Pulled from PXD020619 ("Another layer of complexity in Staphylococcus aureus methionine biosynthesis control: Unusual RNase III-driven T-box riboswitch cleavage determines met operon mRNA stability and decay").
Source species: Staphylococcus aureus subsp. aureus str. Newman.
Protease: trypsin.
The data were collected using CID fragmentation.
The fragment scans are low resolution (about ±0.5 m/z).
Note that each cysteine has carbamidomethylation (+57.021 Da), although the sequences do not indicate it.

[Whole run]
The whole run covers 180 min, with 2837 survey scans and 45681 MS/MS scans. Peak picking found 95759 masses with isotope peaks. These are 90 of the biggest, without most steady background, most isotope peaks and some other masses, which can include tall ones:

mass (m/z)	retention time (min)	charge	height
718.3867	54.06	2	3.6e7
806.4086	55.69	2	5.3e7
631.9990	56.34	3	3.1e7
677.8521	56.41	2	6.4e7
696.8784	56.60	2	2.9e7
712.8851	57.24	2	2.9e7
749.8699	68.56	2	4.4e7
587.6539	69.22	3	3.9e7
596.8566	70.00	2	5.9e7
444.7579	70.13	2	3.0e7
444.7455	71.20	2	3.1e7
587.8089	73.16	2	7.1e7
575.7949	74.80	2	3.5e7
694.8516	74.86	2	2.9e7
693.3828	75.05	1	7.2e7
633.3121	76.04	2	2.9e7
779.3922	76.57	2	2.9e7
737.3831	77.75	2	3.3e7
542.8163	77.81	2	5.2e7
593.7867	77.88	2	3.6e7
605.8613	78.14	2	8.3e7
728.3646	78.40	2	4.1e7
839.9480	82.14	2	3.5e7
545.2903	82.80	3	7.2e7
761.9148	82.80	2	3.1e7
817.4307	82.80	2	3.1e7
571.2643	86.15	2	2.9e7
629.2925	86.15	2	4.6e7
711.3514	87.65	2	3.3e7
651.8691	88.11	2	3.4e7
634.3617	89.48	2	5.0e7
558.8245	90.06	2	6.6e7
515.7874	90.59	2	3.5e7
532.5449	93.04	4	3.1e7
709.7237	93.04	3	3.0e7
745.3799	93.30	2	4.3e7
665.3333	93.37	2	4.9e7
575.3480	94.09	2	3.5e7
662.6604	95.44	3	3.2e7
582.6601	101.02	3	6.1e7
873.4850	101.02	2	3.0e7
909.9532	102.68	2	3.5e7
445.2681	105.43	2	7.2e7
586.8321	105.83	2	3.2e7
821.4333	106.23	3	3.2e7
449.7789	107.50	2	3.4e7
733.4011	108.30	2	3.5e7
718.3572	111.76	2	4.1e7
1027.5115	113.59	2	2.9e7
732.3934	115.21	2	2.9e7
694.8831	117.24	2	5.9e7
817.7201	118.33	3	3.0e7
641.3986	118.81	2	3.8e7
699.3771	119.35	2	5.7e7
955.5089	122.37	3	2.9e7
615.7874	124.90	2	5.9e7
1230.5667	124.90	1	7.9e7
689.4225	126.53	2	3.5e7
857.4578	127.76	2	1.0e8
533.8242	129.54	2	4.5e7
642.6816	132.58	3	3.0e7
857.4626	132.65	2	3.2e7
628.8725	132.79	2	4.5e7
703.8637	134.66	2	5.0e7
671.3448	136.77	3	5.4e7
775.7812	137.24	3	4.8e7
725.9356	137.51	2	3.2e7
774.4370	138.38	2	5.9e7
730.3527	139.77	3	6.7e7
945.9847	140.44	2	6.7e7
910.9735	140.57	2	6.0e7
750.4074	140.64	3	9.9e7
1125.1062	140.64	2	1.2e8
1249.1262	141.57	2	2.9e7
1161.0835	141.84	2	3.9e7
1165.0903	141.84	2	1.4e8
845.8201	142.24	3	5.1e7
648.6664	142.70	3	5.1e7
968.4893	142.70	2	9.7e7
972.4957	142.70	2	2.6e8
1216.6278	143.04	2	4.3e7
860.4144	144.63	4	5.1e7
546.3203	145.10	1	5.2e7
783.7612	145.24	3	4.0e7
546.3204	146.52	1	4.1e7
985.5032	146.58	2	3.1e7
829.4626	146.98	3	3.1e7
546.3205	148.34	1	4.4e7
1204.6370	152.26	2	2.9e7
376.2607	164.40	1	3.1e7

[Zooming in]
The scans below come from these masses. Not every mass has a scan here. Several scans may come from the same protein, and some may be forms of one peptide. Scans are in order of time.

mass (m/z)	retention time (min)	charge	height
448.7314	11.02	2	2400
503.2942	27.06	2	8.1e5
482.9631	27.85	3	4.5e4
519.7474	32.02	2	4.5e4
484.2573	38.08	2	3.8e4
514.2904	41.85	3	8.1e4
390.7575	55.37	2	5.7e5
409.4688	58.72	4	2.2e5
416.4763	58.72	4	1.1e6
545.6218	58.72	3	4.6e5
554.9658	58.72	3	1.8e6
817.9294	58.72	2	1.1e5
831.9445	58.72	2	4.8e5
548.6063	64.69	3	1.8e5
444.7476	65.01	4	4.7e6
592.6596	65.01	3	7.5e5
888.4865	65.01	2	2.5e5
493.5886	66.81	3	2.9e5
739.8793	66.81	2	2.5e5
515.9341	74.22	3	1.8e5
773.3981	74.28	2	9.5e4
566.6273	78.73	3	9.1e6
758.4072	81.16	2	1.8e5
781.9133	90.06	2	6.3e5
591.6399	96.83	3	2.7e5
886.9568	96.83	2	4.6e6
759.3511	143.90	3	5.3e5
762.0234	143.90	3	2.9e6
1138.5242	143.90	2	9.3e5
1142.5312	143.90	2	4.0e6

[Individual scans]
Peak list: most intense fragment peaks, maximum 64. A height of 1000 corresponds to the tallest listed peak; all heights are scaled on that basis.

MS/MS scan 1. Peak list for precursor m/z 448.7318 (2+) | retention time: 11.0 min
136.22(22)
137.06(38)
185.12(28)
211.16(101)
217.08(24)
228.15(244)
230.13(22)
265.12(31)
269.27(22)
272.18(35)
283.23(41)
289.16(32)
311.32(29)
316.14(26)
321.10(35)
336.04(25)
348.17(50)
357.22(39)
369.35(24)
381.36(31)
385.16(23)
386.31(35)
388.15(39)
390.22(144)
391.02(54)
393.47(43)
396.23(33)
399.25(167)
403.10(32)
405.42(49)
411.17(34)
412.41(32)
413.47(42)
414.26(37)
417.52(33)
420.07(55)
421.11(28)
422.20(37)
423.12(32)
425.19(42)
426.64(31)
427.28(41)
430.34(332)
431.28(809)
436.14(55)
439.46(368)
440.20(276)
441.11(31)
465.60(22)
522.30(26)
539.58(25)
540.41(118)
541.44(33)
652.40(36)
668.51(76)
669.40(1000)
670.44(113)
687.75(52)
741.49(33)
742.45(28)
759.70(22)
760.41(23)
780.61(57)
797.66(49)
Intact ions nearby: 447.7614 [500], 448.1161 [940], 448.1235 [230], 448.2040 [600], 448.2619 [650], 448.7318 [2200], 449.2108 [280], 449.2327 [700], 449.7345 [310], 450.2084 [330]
Labelled peaks: {"211.16": "b2-NH3", "228.15": "b2", "283.23": "y2", "357.22": "b3", "390.22": "y6-H2O 2+", "399.25": "y6 2+", "439.46": "precursor-H2O 2+", "522.30": "y4-H2O", "540.41": "y4", "541.44": "y4 13C", "652.40": "y5-NH3", "669.40": "y5", "670.44": "y5 13C"}
Potential peptides:
  VQEEQQK[Label:13C(6)15N(2)]	99%
From: Peptide chain release factor 1 (prfA, A6QIW2)

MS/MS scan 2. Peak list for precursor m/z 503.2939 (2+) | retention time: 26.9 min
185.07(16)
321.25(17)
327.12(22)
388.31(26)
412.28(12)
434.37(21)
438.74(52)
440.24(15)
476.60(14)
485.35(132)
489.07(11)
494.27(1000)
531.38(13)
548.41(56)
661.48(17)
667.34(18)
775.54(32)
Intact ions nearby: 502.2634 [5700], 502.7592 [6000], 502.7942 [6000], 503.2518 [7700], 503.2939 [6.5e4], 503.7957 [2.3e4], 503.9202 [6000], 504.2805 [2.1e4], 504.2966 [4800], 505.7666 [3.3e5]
Labelled peaks: {"321.25": "y2", "327.12": "b3-H2O", "388.31": "y6 2+", "434.37": "y3", "438.74": "y7 2+", "440.24": "b4-H2O", "494.27": "precursor-H2O 2+", "548.41": "y4", "667.34": "b6-H2O", "775.54": "y6"}
Potential peptides:
  ETNLNIK[Label:13C(6)15N(2)]R[Label:13C(6)15N(4)]	99%
From: Small ribosomal subunit protein uS13 (rpsM, A6QJ68)

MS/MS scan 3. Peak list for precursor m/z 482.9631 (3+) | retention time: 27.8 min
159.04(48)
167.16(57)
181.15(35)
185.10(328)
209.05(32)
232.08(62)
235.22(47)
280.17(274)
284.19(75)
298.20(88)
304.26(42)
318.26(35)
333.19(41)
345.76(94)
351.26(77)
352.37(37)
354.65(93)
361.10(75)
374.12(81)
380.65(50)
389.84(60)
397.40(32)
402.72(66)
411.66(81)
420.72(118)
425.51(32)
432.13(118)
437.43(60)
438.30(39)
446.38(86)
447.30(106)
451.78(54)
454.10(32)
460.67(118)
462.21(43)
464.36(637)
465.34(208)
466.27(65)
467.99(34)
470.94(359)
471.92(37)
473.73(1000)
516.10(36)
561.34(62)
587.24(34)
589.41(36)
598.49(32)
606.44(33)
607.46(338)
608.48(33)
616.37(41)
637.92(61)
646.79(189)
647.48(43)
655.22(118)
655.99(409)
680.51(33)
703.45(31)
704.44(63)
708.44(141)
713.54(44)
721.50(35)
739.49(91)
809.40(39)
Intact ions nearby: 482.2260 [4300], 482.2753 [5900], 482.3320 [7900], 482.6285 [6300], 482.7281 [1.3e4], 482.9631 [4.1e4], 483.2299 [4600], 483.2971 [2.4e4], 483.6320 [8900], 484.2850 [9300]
Labelled peaks: {"284.19": "y2", "345.76": "y6-H2O 2+", "354.65": "y6 2+", "374.12": "b4-H2O", "397.40": "y3", "420.72": "b8 2+", "460.67": "b9-H2O 2+ or b9-NH3 2+", "470.94": "y8-H2O 2+", "589.41": "y5-H2O", "607.46": "y5", "608.48": "y5 13C", "646.79": "b12 2+ or y12-H2O 2+", "655.99": "y12 2+", "708.44": "y6", "739.49": "b7"}
Potential peptides:
  K[Label:13C(6)15N(2)]PGTPNK[Label:13C(6)15N(2)]TPLLEK[Label:13C(6)15N(2)]	99%
From: Ribosomal RNA small subunit methyltransferase G (rsmG, A6QKK0)

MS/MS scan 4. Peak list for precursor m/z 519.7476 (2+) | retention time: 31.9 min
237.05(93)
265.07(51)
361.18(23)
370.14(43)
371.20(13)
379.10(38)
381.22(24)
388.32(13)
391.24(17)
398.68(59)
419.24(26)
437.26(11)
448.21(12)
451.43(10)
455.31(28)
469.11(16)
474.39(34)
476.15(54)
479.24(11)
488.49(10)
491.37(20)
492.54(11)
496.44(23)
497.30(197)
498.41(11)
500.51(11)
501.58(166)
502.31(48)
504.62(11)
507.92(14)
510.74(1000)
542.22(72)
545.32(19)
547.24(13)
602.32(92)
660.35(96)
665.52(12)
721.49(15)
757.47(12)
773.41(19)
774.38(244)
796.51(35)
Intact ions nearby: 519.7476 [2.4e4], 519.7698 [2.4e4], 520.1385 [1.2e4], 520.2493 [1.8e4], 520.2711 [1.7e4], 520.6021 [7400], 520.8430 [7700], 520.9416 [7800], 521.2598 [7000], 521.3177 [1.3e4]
Labelled peaks: {"237.05": "a2", "265.07": "b2", "361.18": "b3-H2O", "379.10": "b3", "497.30": "y4", "498.41": "y4 13C", "510.74": "precursor-H2O 2+", "542.22": "b4", "660.35": "y5", "774.38": "y6"}
Potential peptides:
  TYNYPQSR[Label:13C(6)15N(4)]	98%
From: Peptide chain release factor 1 (prfA, A6QIW2)

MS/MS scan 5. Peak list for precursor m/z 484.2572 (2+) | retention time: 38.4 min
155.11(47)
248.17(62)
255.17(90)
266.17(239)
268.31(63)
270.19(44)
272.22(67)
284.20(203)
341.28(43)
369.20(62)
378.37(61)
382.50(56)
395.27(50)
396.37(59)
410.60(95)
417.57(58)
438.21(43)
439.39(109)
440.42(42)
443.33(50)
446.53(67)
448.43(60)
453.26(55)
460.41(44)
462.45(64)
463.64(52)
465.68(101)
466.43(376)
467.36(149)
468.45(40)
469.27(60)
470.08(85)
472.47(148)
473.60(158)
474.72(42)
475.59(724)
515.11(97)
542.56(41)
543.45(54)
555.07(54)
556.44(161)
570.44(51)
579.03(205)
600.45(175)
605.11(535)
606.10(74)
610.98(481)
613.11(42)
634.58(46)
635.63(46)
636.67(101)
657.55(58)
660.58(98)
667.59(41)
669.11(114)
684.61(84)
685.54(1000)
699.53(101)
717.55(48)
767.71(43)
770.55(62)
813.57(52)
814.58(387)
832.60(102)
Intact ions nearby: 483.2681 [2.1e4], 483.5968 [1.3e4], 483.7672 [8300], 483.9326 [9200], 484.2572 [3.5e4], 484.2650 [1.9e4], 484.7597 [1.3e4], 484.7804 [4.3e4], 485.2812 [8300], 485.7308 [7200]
Labelled peaks: none
Potential peptides: unidentified

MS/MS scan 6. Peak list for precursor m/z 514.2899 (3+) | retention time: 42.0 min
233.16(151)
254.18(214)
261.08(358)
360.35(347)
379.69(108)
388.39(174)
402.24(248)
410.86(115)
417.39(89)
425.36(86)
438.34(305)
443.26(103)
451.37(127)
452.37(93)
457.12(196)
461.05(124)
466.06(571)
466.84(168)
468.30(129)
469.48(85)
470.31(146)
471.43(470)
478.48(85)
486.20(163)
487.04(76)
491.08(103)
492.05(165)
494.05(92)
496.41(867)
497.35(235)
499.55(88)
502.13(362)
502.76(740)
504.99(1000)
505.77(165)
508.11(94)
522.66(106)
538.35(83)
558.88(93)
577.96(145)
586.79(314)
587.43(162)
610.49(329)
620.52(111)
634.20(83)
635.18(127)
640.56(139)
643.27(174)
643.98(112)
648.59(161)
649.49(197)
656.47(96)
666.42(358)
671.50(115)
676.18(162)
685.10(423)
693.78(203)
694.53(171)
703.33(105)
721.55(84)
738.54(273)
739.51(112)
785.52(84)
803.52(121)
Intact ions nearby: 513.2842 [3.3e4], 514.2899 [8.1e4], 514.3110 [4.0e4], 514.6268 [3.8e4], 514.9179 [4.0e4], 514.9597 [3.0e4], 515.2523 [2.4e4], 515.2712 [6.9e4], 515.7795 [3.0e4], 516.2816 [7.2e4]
Labelled peaks: {"402.24": "b6 2+", "425.36": "b3", "438.34": "y7 2+", "471.43": "y11 3+", "502.76": "y8 2+", "538.35": "b4", "558.88": "y9 2+", "586.79": "b9 2+", "610.49": "y5", "666.42": "b5", "685.10": "b11-H2O 2+", "738.54": "y6", "739.51": "y6 13C", "803.52": "b6"}
Potential peptides:
  ER[Label:13C(6)15N(4)]ELQHQIQLTK[Label:13C(6)15N(2)]	99%
From: Rqc2 homolog RqcH (rqcH, A0A0H3K7Q0)

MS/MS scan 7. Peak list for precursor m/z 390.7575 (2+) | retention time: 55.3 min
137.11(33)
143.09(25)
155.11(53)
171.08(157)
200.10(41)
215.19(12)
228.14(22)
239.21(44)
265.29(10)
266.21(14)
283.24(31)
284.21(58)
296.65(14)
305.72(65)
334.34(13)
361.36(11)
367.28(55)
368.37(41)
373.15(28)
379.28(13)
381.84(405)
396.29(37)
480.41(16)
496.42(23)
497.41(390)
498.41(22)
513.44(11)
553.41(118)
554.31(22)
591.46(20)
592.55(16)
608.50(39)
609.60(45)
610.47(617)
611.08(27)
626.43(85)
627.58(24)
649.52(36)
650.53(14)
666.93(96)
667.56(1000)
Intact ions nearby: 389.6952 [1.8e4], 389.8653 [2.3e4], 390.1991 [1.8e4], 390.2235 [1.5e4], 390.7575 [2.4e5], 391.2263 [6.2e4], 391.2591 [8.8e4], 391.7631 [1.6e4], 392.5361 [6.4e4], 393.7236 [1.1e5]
Labelled peaks: {"137.11": "y1-H2O", "143.09": "a2", "155.11": "y1", "171.08": "b2", "283.24": "y2", "284.21": "b3", "305.72": "y5 2+", "367.28": "b4-H2O", "381.84": "precursor-H2O 2+", "396.29": "y3", "497.41": "y4", "608.50": "b6-H2O", "610.47": "y5", "626.43": "b6", "627.58": "b6 13C", "649.52": "y6-H2O", "650.53": "y6-H2O 13C", "667.56": "y6"}
Potential peptides:
  IGLTLQK[Label:13C(6)15N(2)]	99%
From: Peptide chain release factor 1 (prfA, A6QIW2)

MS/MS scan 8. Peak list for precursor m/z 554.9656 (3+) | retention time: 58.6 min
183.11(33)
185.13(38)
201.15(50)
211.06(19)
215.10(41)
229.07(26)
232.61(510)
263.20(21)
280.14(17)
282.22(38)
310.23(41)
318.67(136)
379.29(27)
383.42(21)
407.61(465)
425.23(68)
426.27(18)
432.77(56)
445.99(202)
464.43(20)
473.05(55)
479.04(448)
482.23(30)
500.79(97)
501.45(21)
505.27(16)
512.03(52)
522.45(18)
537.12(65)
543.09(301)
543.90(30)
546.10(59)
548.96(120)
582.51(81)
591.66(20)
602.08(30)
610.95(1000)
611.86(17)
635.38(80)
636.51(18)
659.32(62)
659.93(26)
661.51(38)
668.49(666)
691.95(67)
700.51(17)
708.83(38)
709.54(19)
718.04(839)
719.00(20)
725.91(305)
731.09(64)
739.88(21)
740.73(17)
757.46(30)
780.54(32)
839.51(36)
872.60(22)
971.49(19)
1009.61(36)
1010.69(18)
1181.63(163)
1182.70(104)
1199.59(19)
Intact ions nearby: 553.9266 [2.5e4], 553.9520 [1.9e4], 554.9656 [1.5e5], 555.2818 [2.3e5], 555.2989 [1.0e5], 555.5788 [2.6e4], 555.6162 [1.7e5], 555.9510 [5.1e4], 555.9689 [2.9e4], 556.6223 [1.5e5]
Labelled peaks: {"185.13": "y1", "201.15": "a2", "229.07": "b2", "232.61": "y3 2+", "310.23": "b3-H2O", "318.67": "y5 2+", "383.42": "y6 2+", "407.61": "y10 3+", "425.23": "b4-H2O", "426.27": "b4-H2O 13C", "432.77": "y7 2+", "445.99": "y11 3+", "479.04": "y12 3+", "482.23": "b5-H2O", "500.79": "y8 2+", "543.09": "b10 2+", "548.96": "precursor-H2O 3+", "582.51": "y9 2+", "610.95": "y10 2+", "668.49": "y11 2+", "718.04": "y12 2+", "739.88": "b13 2+", "1009.61": "b9-H2O", "1010.69": "b9-H2O 13C", "1181.63": "b11-H2O", "1182.70": "b11-H2O 13C", "1199.59": "b11"}
Potential peptides:
  EVVDGYK[Label:13C(6)15N(2)]VEGDLR[Label:13C(6)15N(4)]R[Label:13C(6)15N(4)]	99%
From: Small ribosomal subunit protein uS13 (rpsM, A6QJ68)

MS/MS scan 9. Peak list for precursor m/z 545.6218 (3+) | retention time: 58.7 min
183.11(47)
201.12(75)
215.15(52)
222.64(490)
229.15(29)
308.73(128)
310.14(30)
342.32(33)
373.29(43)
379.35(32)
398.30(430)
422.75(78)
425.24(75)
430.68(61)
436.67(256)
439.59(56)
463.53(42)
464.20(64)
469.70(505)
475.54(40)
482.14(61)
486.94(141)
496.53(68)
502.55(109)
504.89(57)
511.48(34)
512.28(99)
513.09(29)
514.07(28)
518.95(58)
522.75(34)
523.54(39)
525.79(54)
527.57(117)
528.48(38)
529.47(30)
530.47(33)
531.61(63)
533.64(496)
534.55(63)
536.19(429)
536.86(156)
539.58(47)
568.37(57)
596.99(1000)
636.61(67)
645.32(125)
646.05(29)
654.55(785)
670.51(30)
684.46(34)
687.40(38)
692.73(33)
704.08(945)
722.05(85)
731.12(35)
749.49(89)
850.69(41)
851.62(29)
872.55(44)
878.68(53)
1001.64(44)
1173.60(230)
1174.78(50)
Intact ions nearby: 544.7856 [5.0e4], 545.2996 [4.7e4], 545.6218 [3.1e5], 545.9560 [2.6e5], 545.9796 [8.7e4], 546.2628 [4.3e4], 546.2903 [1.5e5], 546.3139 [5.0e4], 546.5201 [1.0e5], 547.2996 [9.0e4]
Relative to scan 8, this peptide measures about 28.03 Da lighter. Shared peaks include that scan's b2. Moved by the same mass, divided by the ion's charge: scan 8's y8 2+ to 486.94, y9 2+ to 568.37, y10 2+ to 596.99, y10 3+ to 398.30, y11 2+ to 654.55.
Labelled peaks: {"201.12": "a2", "222.64": "y3 2+", "229.15": "b2", "308.73": "y5 2+", "310.14": "b3-H2O", "398.30": "y10 3+", "422.75": "y7 2+", "425.24": "b4-H2O", "436.67": "y11 3+ or b8-H2O 2+", "469.70": "y12 3+", "486.94": "y8 2+", "568.37": "y9 2+", "596.99": "y10 2+", "645.32": "b6-H2O or y11-H2O 2+", "654.55": "y11 2+", "704.08": "y12 2+", "722.05": "b13-H2O 2+", "731.12": "b13 2+", "1173.60": "b11-H2O", "1174.78": "b11-H2O 13C"}
Potential peptides:
  EVVDGYKVEGDLRR	99%
From: Small ribosomal subunit protein uS13 (rpsM, A6QJ68)

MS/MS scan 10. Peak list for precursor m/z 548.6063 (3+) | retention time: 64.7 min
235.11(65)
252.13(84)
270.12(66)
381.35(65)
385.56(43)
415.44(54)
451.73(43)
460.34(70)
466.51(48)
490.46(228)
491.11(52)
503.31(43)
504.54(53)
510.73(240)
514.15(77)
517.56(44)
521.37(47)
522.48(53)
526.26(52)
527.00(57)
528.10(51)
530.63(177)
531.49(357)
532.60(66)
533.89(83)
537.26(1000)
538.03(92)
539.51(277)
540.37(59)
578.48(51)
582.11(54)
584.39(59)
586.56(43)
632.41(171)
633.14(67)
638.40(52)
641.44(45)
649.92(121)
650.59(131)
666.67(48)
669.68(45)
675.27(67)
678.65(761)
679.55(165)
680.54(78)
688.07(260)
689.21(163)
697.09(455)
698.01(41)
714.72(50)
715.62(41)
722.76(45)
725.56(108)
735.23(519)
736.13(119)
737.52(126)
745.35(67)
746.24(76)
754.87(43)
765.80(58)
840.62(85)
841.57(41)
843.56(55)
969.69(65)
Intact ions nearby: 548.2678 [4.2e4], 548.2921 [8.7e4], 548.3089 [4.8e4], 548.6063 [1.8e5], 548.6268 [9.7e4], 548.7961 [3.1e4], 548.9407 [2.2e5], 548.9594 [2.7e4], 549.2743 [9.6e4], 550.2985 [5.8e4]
Labelled peaks: {"252.13": "b2", "381.35": "b3", "415.44": "y3", "460.34": "b8 2+", "510.73": "y12 3+", "521.37": "b5-H2O", "533.89": "b9 2+", "539.51": "b5", "540.37": "b5 13C", "578.48": "y4", "582.11": "y9 2+", "632.41": "y10 2+", "688.07": "y11-H2O 2+", "697.09": "y11 2+", "725.56": "y5", "840.62": "y6", "841.57": "y6 13C", "969.69": "y7"}
Potential peptides:
  NHETGK[Label:13C(6)15N(2)]EDFYFIK[Label:13C(6)15N(2)]	99%
From: Rqc2 homolog RqcH (rqcH, A0A0H3K7Q0)

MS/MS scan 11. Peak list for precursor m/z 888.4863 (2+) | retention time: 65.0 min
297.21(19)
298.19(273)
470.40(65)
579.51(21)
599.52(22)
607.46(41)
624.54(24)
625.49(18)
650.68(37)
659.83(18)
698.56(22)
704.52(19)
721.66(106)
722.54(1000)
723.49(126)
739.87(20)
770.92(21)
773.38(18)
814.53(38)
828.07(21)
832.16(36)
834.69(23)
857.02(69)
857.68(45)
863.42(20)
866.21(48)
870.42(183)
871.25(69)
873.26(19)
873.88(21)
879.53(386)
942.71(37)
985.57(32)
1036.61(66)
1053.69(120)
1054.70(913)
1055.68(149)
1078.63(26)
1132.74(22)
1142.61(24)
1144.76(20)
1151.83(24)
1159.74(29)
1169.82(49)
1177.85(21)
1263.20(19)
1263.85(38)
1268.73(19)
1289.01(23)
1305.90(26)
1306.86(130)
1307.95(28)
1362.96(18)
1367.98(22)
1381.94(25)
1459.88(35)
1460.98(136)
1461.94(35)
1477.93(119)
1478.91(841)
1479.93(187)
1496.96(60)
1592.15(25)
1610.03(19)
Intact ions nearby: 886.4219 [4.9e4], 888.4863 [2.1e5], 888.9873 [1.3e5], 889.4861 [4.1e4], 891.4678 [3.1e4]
Labelled peaks: {"298.19": "y2", "470.40": "y4", "579.51": "a5", "599.52": "y5", "607.46": "b5", "698.56": "y6", "704.52": "b6-H2O", "722.54": "b6", "723.49": "b6 13C", "832.16": "y14 2+", "834.69": "y7", "879.53": "precursor-H2O 2+", "942.71": "b8", "1036.61": "y9-H2O", "1054.70": "y9", "1055.68": "y9 13C", "1078.63": "b9", "1151.83": "y10-H2O", "1159.74": "b10-H2O", "1169.82": "y10", "1177.85": "b10", "1306.86": "b11", "1307.95": "b11 13C", "1367.98": "y12", "1460.98": "b13-H2O", "1478.91": "b13", "1479.93": "b13 13C", "1496.96": "y13"}
Potential peptides:
  IR[Label:13C(6)15N(4)]EVVDGYK[Label:13C(6)15N(2)]VEGDLR[Label:13C(6)15N(4)]	99%
From: Small ribosomal subunit protein uS13 (rpsM, A6QJ68)

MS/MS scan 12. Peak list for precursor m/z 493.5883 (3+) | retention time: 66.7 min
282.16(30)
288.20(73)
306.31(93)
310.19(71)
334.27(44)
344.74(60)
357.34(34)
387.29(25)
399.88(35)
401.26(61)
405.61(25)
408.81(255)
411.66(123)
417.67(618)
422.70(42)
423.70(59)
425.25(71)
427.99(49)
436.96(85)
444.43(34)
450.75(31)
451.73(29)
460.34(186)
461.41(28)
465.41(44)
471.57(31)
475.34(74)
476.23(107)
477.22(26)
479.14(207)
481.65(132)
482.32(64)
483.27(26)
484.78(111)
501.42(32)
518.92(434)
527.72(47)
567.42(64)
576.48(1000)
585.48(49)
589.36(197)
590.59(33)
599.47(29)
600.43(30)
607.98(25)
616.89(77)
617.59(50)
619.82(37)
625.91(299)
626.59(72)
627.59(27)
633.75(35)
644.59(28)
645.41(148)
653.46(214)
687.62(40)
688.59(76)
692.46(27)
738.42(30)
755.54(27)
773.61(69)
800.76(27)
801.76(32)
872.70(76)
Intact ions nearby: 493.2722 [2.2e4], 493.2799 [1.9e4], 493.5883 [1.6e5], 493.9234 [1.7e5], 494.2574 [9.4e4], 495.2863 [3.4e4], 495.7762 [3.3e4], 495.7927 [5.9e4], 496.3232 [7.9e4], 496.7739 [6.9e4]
Against scan 9, the neutral mass is about 156.10 Da lighter. Shifted by that mass, divided by the ion's charge: scan 9's y8 2+ to 408.81 (y7 2+ here), y10 2+ to 518.92 (y9 2+ here), y11 2+ to 576.48 (y10 2+ here), y12 2+ to 625.91 (y11 2+ here), y12 3+ to 417.67 (y11 3+ here).
Labelled peaks: {"288.20": "y2", "408.81": "y7 2+", "417.67": "y11 3+", "436.96": "b8-H2O 2+", "460.34": "y4", "461.41": "y4 13C", "518.92": "y9 2+", "576.48": "y10 2+", "589.36": "y5", "625.91": "y11 2+", "645.41": "b6-H2O"}
Potential peptides:
  EVVDGYKVEGDLR	99%
From: Small ribosomal subunit protein uS13 (rpsM, A6QJ68)

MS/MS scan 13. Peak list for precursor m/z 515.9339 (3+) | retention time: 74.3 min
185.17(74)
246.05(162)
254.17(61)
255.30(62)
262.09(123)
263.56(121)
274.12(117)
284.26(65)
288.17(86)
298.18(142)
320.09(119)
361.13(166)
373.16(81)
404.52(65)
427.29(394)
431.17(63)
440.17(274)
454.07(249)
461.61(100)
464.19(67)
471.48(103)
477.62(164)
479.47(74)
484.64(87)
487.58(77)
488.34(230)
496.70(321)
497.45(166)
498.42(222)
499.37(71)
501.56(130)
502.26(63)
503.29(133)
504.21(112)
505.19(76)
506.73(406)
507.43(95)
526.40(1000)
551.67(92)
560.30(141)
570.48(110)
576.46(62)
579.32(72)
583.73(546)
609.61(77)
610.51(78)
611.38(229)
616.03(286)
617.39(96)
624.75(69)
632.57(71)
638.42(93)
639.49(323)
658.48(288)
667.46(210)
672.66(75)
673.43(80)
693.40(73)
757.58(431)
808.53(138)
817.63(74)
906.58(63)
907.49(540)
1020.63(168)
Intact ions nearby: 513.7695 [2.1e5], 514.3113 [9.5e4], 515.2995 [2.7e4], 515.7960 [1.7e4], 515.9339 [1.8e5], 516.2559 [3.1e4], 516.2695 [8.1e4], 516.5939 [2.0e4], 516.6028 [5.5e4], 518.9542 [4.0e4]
Labelled peaks: {"298.18": "y2", "427.29": "y3", "526.40": "y4", "560.30": "b10 2+", "610.51": "y10 2+", "616.03": "b11-H2O 2+", "639.49": "y5", "658.48": "y11-H2O 2+", "667.46": "y11 2+", "693.40": "b6", "808.53": "b7", "907.49": "b8", "1020.63": "b9"}
Potential peptides:
  DPNDDK[Label:13C(6)15N(2)]DVIVEIR[Label:13C(6)15N(4)]	99%
From: Peptide chain release factor 1 (prfA, A6QIW2)

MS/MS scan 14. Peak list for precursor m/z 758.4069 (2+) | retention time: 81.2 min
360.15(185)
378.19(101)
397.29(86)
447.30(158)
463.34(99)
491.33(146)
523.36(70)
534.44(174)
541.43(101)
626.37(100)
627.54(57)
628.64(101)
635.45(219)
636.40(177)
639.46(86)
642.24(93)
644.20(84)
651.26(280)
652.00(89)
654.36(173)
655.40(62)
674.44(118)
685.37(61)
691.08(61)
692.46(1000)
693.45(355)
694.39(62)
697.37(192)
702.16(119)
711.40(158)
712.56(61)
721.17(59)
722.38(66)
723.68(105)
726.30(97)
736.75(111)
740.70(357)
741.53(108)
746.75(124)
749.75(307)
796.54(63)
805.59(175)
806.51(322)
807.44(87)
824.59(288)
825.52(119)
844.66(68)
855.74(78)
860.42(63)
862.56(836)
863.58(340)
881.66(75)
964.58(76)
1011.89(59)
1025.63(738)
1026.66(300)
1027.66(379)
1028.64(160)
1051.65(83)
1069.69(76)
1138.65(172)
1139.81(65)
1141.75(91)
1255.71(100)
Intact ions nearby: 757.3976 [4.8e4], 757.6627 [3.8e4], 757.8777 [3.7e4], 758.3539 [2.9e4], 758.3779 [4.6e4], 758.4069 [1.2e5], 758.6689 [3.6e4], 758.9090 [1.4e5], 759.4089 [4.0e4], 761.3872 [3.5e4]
Labelled peaks: {"378.19": "b3", "447.30": "y4", "463.34": "a4", "491.33": "b4", "534.44": "y5", "626.37": "a5", "635.45": "y6", "654.36": "b5", "655.40": "b5 13C", "674.44": "y7-H2O", "692.46": "y7", "693.45": "y7 13C", "702.16": "y13 2+", "711.40": "b6", "712.56": "b6 13C", "749.75": "precursor-H2O 2+", "796.54": "a7", "805.59": "y8", "806.51": "b7-H2O", "807.44": "b7-H2O 13C", "824.59": "b7", "825.52": "b7 13C", "844.66": "y9-H2O", "862.56": "y9", "863.58": "y9 13C", "881.66": "b8", "964.58": "b9-H2O", "1025.63": "y10", "1026.66": "y10 13C", "1051.65": "b10-H2O", "1069.69": "b10", "1138.65": "y11", "1139.81": "y11 13C"}
Potential peptides:
  LTYIYGIGTSTAQK	99%
From: Small ribosomal subunit protein uS13 (rpsM, A6QJ68)

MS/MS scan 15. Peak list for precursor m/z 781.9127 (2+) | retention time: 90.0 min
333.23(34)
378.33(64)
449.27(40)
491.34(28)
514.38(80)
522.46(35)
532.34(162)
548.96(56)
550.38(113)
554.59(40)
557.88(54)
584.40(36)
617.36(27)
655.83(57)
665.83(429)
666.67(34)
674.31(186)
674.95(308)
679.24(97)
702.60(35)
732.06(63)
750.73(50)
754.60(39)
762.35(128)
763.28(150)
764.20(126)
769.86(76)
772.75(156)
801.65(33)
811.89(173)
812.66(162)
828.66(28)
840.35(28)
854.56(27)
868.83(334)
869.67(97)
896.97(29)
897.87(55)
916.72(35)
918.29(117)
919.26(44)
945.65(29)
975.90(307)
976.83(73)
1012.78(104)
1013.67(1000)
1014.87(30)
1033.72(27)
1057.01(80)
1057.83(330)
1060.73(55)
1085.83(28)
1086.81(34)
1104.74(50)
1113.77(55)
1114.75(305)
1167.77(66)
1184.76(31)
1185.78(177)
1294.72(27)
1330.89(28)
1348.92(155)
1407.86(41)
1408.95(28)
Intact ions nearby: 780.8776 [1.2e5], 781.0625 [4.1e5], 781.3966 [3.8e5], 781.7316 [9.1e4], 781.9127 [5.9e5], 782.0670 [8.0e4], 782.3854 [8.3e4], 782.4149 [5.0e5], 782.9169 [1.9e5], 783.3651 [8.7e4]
Labelled peaks: {"378.33": "b3", "449.27": "b4", "522.46": "a5", "532.34": "b5-H2O", "550.38": "b5", "557.88": "y9 2+", "674.95": "y11 2+", "762.35": "b7", "801.65": "y6", "916.72": "y7", "1013.67": "y8", "1114.75": "y9", "1185.78": "y10", "1330.89": "y11-H2O", "1348.92": "y11"}
Potential peptides:
  TLYATPDYELIQK[Label:13C(6)15N(2)]	99%
From: Rqc2 homolog RqcH (rqcH, A0A0H3K7Q0)

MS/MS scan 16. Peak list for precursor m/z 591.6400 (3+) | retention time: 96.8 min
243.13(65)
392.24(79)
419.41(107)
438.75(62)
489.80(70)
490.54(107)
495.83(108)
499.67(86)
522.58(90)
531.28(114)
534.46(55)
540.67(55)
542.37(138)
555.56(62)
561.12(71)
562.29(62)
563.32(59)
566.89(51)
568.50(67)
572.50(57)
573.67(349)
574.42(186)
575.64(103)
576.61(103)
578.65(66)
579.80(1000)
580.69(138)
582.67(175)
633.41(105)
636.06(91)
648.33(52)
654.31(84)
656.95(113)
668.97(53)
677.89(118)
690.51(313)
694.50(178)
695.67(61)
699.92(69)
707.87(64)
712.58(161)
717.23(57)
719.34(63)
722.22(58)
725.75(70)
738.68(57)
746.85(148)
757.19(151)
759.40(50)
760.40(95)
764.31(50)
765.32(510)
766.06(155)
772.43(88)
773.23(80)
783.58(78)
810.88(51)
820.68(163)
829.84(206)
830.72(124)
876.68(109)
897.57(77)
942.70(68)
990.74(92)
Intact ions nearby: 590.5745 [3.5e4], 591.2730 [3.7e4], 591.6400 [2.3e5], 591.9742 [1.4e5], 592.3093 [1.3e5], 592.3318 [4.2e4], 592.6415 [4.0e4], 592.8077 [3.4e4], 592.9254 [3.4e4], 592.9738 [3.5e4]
Labelled peaks: {"419.41": "y3", "490.54": "y4", "495.83": "y8 2+", "522.58": "y9-H2O 2+", "542.37": "b9 2+", "636.06": "y11-H2O 2+", "668.97": "b12-H2O 2+", "677.89": "b12 2+", "690.51": "y6", "694.50": "b6-H2O", "695.67": "b6-H2O 13C", "712.58": "b6", "757.19": "y13-H2O 2+", "766.06": "y13 2+", "783.58": "b7", "876.68": "y7", "897.57": "b8", "990.74": "y8"}
Potential peptides:
  ELNQQVANWTVAYTK[Label:13C(6)15N(2)]	99%
From: Ferritin/DPS domain-containing protein (NWMN_2043, A0A0H3KI14)

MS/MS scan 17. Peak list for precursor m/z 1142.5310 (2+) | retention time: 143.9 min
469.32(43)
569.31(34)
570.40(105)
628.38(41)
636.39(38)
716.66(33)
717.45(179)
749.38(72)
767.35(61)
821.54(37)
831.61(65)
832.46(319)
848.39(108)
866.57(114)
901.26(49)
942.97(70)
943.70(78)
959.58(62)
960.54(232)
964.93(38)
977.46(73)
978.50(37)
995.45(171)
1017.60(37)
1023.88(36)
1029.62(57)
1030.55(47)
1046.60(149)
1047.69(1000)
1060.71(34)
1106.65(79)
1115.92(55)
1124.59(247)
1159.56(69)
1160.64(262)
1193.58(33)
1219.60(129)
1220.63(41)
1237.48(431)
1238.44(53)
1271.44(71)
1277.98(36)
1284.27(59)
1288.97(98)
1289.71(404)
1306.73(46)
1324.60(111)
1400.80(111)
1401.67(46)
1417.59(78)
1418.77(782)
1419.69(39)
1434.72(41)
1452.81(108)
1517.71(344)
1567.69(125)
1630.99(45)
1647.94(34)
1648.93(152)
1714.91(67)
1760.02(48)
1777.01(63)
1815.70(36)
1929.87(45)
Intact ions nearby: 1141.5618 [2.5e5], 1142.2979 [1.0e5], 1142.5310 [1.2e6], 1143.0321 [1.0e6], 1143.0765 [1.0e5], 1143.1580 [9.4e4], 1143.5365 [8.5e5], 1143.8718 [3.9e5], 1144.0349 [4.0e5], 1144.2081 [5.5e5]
Labelled peaks: {"469.32": "y4", "570.40": "y5", "636.39": "b6", "717.45": "y6", "749.38": "b7-H2O", "767.35": "b7", "832.46": "y7", "848.39": "b8-H2O", "866.57": "b8", "960.54": "y8", "977.46": "b9-H2O", "995.45": "b9", "1029.62": "y9-H2O", "1047.69": "y9", "1124.59": "b10", "1160.64": "y10", "1219.60": "b11-H2O", "1237.48": "b11", "1238.44": "b11 13C", "1289.71": "y11", "1306.73": "b12-H2O", "1324.60": "b12", "1400.80": "y12-H2O", "1418.77": "y12", "1419.69": "y12 13C", "1434.72": "b13-H2O", "1452.81": "b13", "1517.71": "y13", "1567.69": "b14", "1648.93": "y14", "1714.91": "b15", "1777.01": "y15", "1815.70": "b16", "1929.87": "b17"}
Potential peptides:
  GYSAEQMVEELSQDFTNISK[Label:13C(6)15N(2)]	99%
From: Ferritin/DPS domain-containing protein (NWMN_2043, A0A0H3KI14)

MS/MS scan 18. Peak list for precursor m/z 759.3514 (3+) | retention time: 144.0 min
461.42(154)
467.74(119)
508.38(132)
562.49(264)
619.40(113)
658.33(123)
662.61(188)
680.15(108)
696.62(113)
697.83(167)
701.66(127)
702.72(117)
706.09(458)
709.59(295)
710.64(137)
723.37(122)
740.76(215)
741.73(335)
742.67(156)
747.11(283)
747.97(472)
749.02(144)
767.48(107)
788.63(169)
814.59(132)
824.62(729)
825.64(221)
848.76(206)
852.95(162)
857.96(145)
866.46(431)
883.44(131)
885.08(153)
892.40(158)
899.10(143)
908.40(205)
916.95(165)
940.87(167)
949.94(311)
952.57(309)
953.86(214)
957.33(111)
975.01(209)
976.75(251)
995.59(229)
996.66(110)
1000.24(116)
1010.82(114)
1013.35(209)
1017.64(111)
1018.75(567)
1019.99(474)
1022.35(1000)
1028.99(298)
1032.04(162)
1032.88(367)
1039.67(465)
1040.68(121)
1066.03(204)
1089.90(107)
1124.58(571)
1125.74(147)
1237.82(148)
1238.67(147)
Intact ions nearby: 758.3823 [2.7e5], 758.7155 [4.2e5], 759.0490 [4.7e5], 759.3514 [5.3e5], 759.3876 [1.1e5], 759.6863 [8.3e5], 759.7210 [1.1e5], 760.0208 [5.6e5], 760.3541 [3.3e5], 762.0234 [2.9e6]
Against scan 17, the neutral mass is about 8.02 Da lighter. Recurring here: scan 17's b7, b8, b9 and b10. Shifted by that mass: scan 17's y4 to 461.42, y5 to 562.49, y6 to 709.59, y7 to 824.62, y8 to 952.57.
Labelled peaks: {"461.42": "y4", "508.38": "b5", "562.49": "y5", "619.40": "b11 2+ or b6-NH3", "706.09": "y12 2+", "709.59": "y6", "710.64": "y6 13C", "767.48": "b7", "824.62": "y7", "825.64": "y7 13C", "857.96": "b15 2+", "866.46": "b8", "885.08": "y15 2+", "949.94": "y16 2+", "952.57": "y8", "995.59": "b9", "996.66": "b9 13C", "1022.35": "b18 2+", "1039.67": "y9", "1040.68": "y9 13C", "1124.58": "b10", "1125.74": "b10 13C"}
Potential peptides:
  GYSAEQMVEELSQDFTNISK	99%
From: Ferritin/DPS domain-containing protein (NWMN_2043, A0A0H3KI14)

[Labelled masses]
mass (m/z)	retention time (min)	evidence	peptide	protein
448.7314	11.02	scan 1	VQEEQQK[Label:13C(6)15N(2)]	prfA
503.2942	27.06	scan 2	ETNLNIK[Label:13C(6)15N(2)]R[Label:13C(6)15N(4)]	rpsM
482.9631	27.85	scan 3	K[Label:13C(6)15N(2)]PGTPNK[Label:13C(6)15N(2)]TPLLEK[Label:13C(6)15N(2)]	rsmG
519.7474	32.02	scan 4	TYNYPQSR[Label:13C(6)15N(4)]	prfA
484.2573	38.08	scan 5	not assigned	-
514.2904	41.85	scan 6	ER[Label:13C(6)15N(4)]ELQHQIQLTK[Label:13C(6)15N(2)]	rqcH
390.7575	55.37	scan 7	IGLTLQK[Label:13C(6)15N(2)]	prfA
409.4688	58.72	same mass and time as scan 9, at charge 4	EVVDGYKVEGDLRR	rpsM
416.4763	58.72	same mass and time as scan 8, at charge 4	EVVDGYK[Label:13C(6)15N(2)]VEGDLR[Label:13C(6)15N(4)]R[Label:13C(6)15N(4)]	rpsM
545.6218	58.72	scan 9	EVVDGYKVEGDLRR	rpsM
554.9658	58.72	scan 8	EVVDGYK[Label:13C(6)15N(2)]VEGDLR[Label:13C(6)15N(4)]R[Label:13C(6)15N(4)]	rpsM
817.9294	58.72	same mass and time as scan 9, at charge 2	EVVDGYKVEGDLRR	rpsM
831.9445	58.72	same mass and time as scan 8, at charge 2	EVVDGYK[Label:13C(6)15N(2)]VEGDLR[Label:13C(6)15N(4)]R[Label:13C(6)15N(4)]	rpsM
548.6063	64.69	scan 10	NHETGK[Label:13C(6)15N(2)]EDFYFIK[Label:13C(6)15N(2)]	rqcH
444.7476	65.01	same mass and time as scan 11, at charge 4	IR[Label:13C(6)15N(4)]EVVDGYK[Label:13C(6)15N(2)]VEGDLR[Label:13C(6)15N(4)]	rpsM
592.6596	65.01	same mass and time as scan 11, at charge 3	IR[Label:13C(6)15N(4)]EVVDGYK[Label:13C(6)15N(2)]VEGDLR[Label:13C(6)15N(4)]	rpsM
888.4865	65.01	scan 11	IR[Label:13C(6)15N(4)]EVVDGYK[Label:13C(6)15N(2)]VEGDLR[Label:13C(6)15N(4)]	rpsM
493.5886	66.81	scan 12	EVVDGYKVEGDLR	rpsM
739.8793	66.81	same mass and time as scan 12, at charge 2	EVVDGYKVEGDLR	rpsM
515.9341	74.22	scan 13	DPNDDK[Label:13C(6)15N(2)]DVIVEIR[Label:13C(6)15N(4)]	prfA
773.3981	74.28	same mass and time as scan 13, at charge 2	DPNDDK[Label:13C(6)15N(2)]DVIVEIR[Label:13C(6)15N(4)]	prfA
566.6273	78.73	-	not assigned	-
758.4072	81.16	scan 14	LTYIYGIGTSTAQK	rpsM
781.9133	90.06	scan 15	TLYATPDYELIQK[Label:13C(6)15N(2)]	rqcH
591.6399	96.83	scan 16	ELNQQVANWTVAYTK[Label:13C(6)15N(2)]	Ferritin/DPS domain-containing protein (A0A0H3KI14)
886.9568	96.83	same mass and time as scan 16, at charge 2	ELNQQVANWTVAYTK[Label:13C(6)15N(2)]	Ferritin/DPS domain-containing protein (A0A0H3KI14)
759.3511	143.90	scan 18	GYSAEQMVEELSQDFTNISK	Ferritin/DPS domain-containing protein (A0A0H3KI14)
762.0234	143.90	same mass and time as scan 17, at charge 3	GYSAEQMVEELSQDFTNISK[Label:13C(6)15N(2)]	Ferritin/DPS domain-containing protein (A0A0H3KI14)
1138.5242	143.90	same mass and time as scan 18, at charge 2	GYSAEQMVEELSQDFTNISK	Ferritin/DPS domain-containing protein (A0A0H3KI14)
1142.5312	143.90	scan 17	GYSAEQMVEELSQDFTNISK[Label:13C(6)15N(2)]	Ferritin/DPS domain-containing protein (A0A0H3KI14)

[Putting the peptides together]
- Scans 1, 4, 7 and 13: 4 peptides of Peptide chain release factor 1 (prfA, A6QIW2). These scans cover residues 103-115, 280-286, 306-313 and 319-325 of its 358 residues.
- Scans 2, 8, 9, 11, 12 and 14: 5 peptides of Small ribosomal subunit protein uS13 (rpsM, A6QJ68). These scans cover residues 19-32 and 56-79 of its 121 residues.
- Scans 6, 10 and 15: 3 peptides of Rqc2 homolog RqcH (rqcH, A0A0H3K7Q0). These scans cover residues 243-255, 384-395 and 549-561 of its 565 residues.
- Scans 16, 17 and 18: 2 peptides of Ferritin/DPS domain-containing protein (NWMN_2043, A0A0H3KI14). These scans cover residues 10-24 and 88-107 of its 147 residues.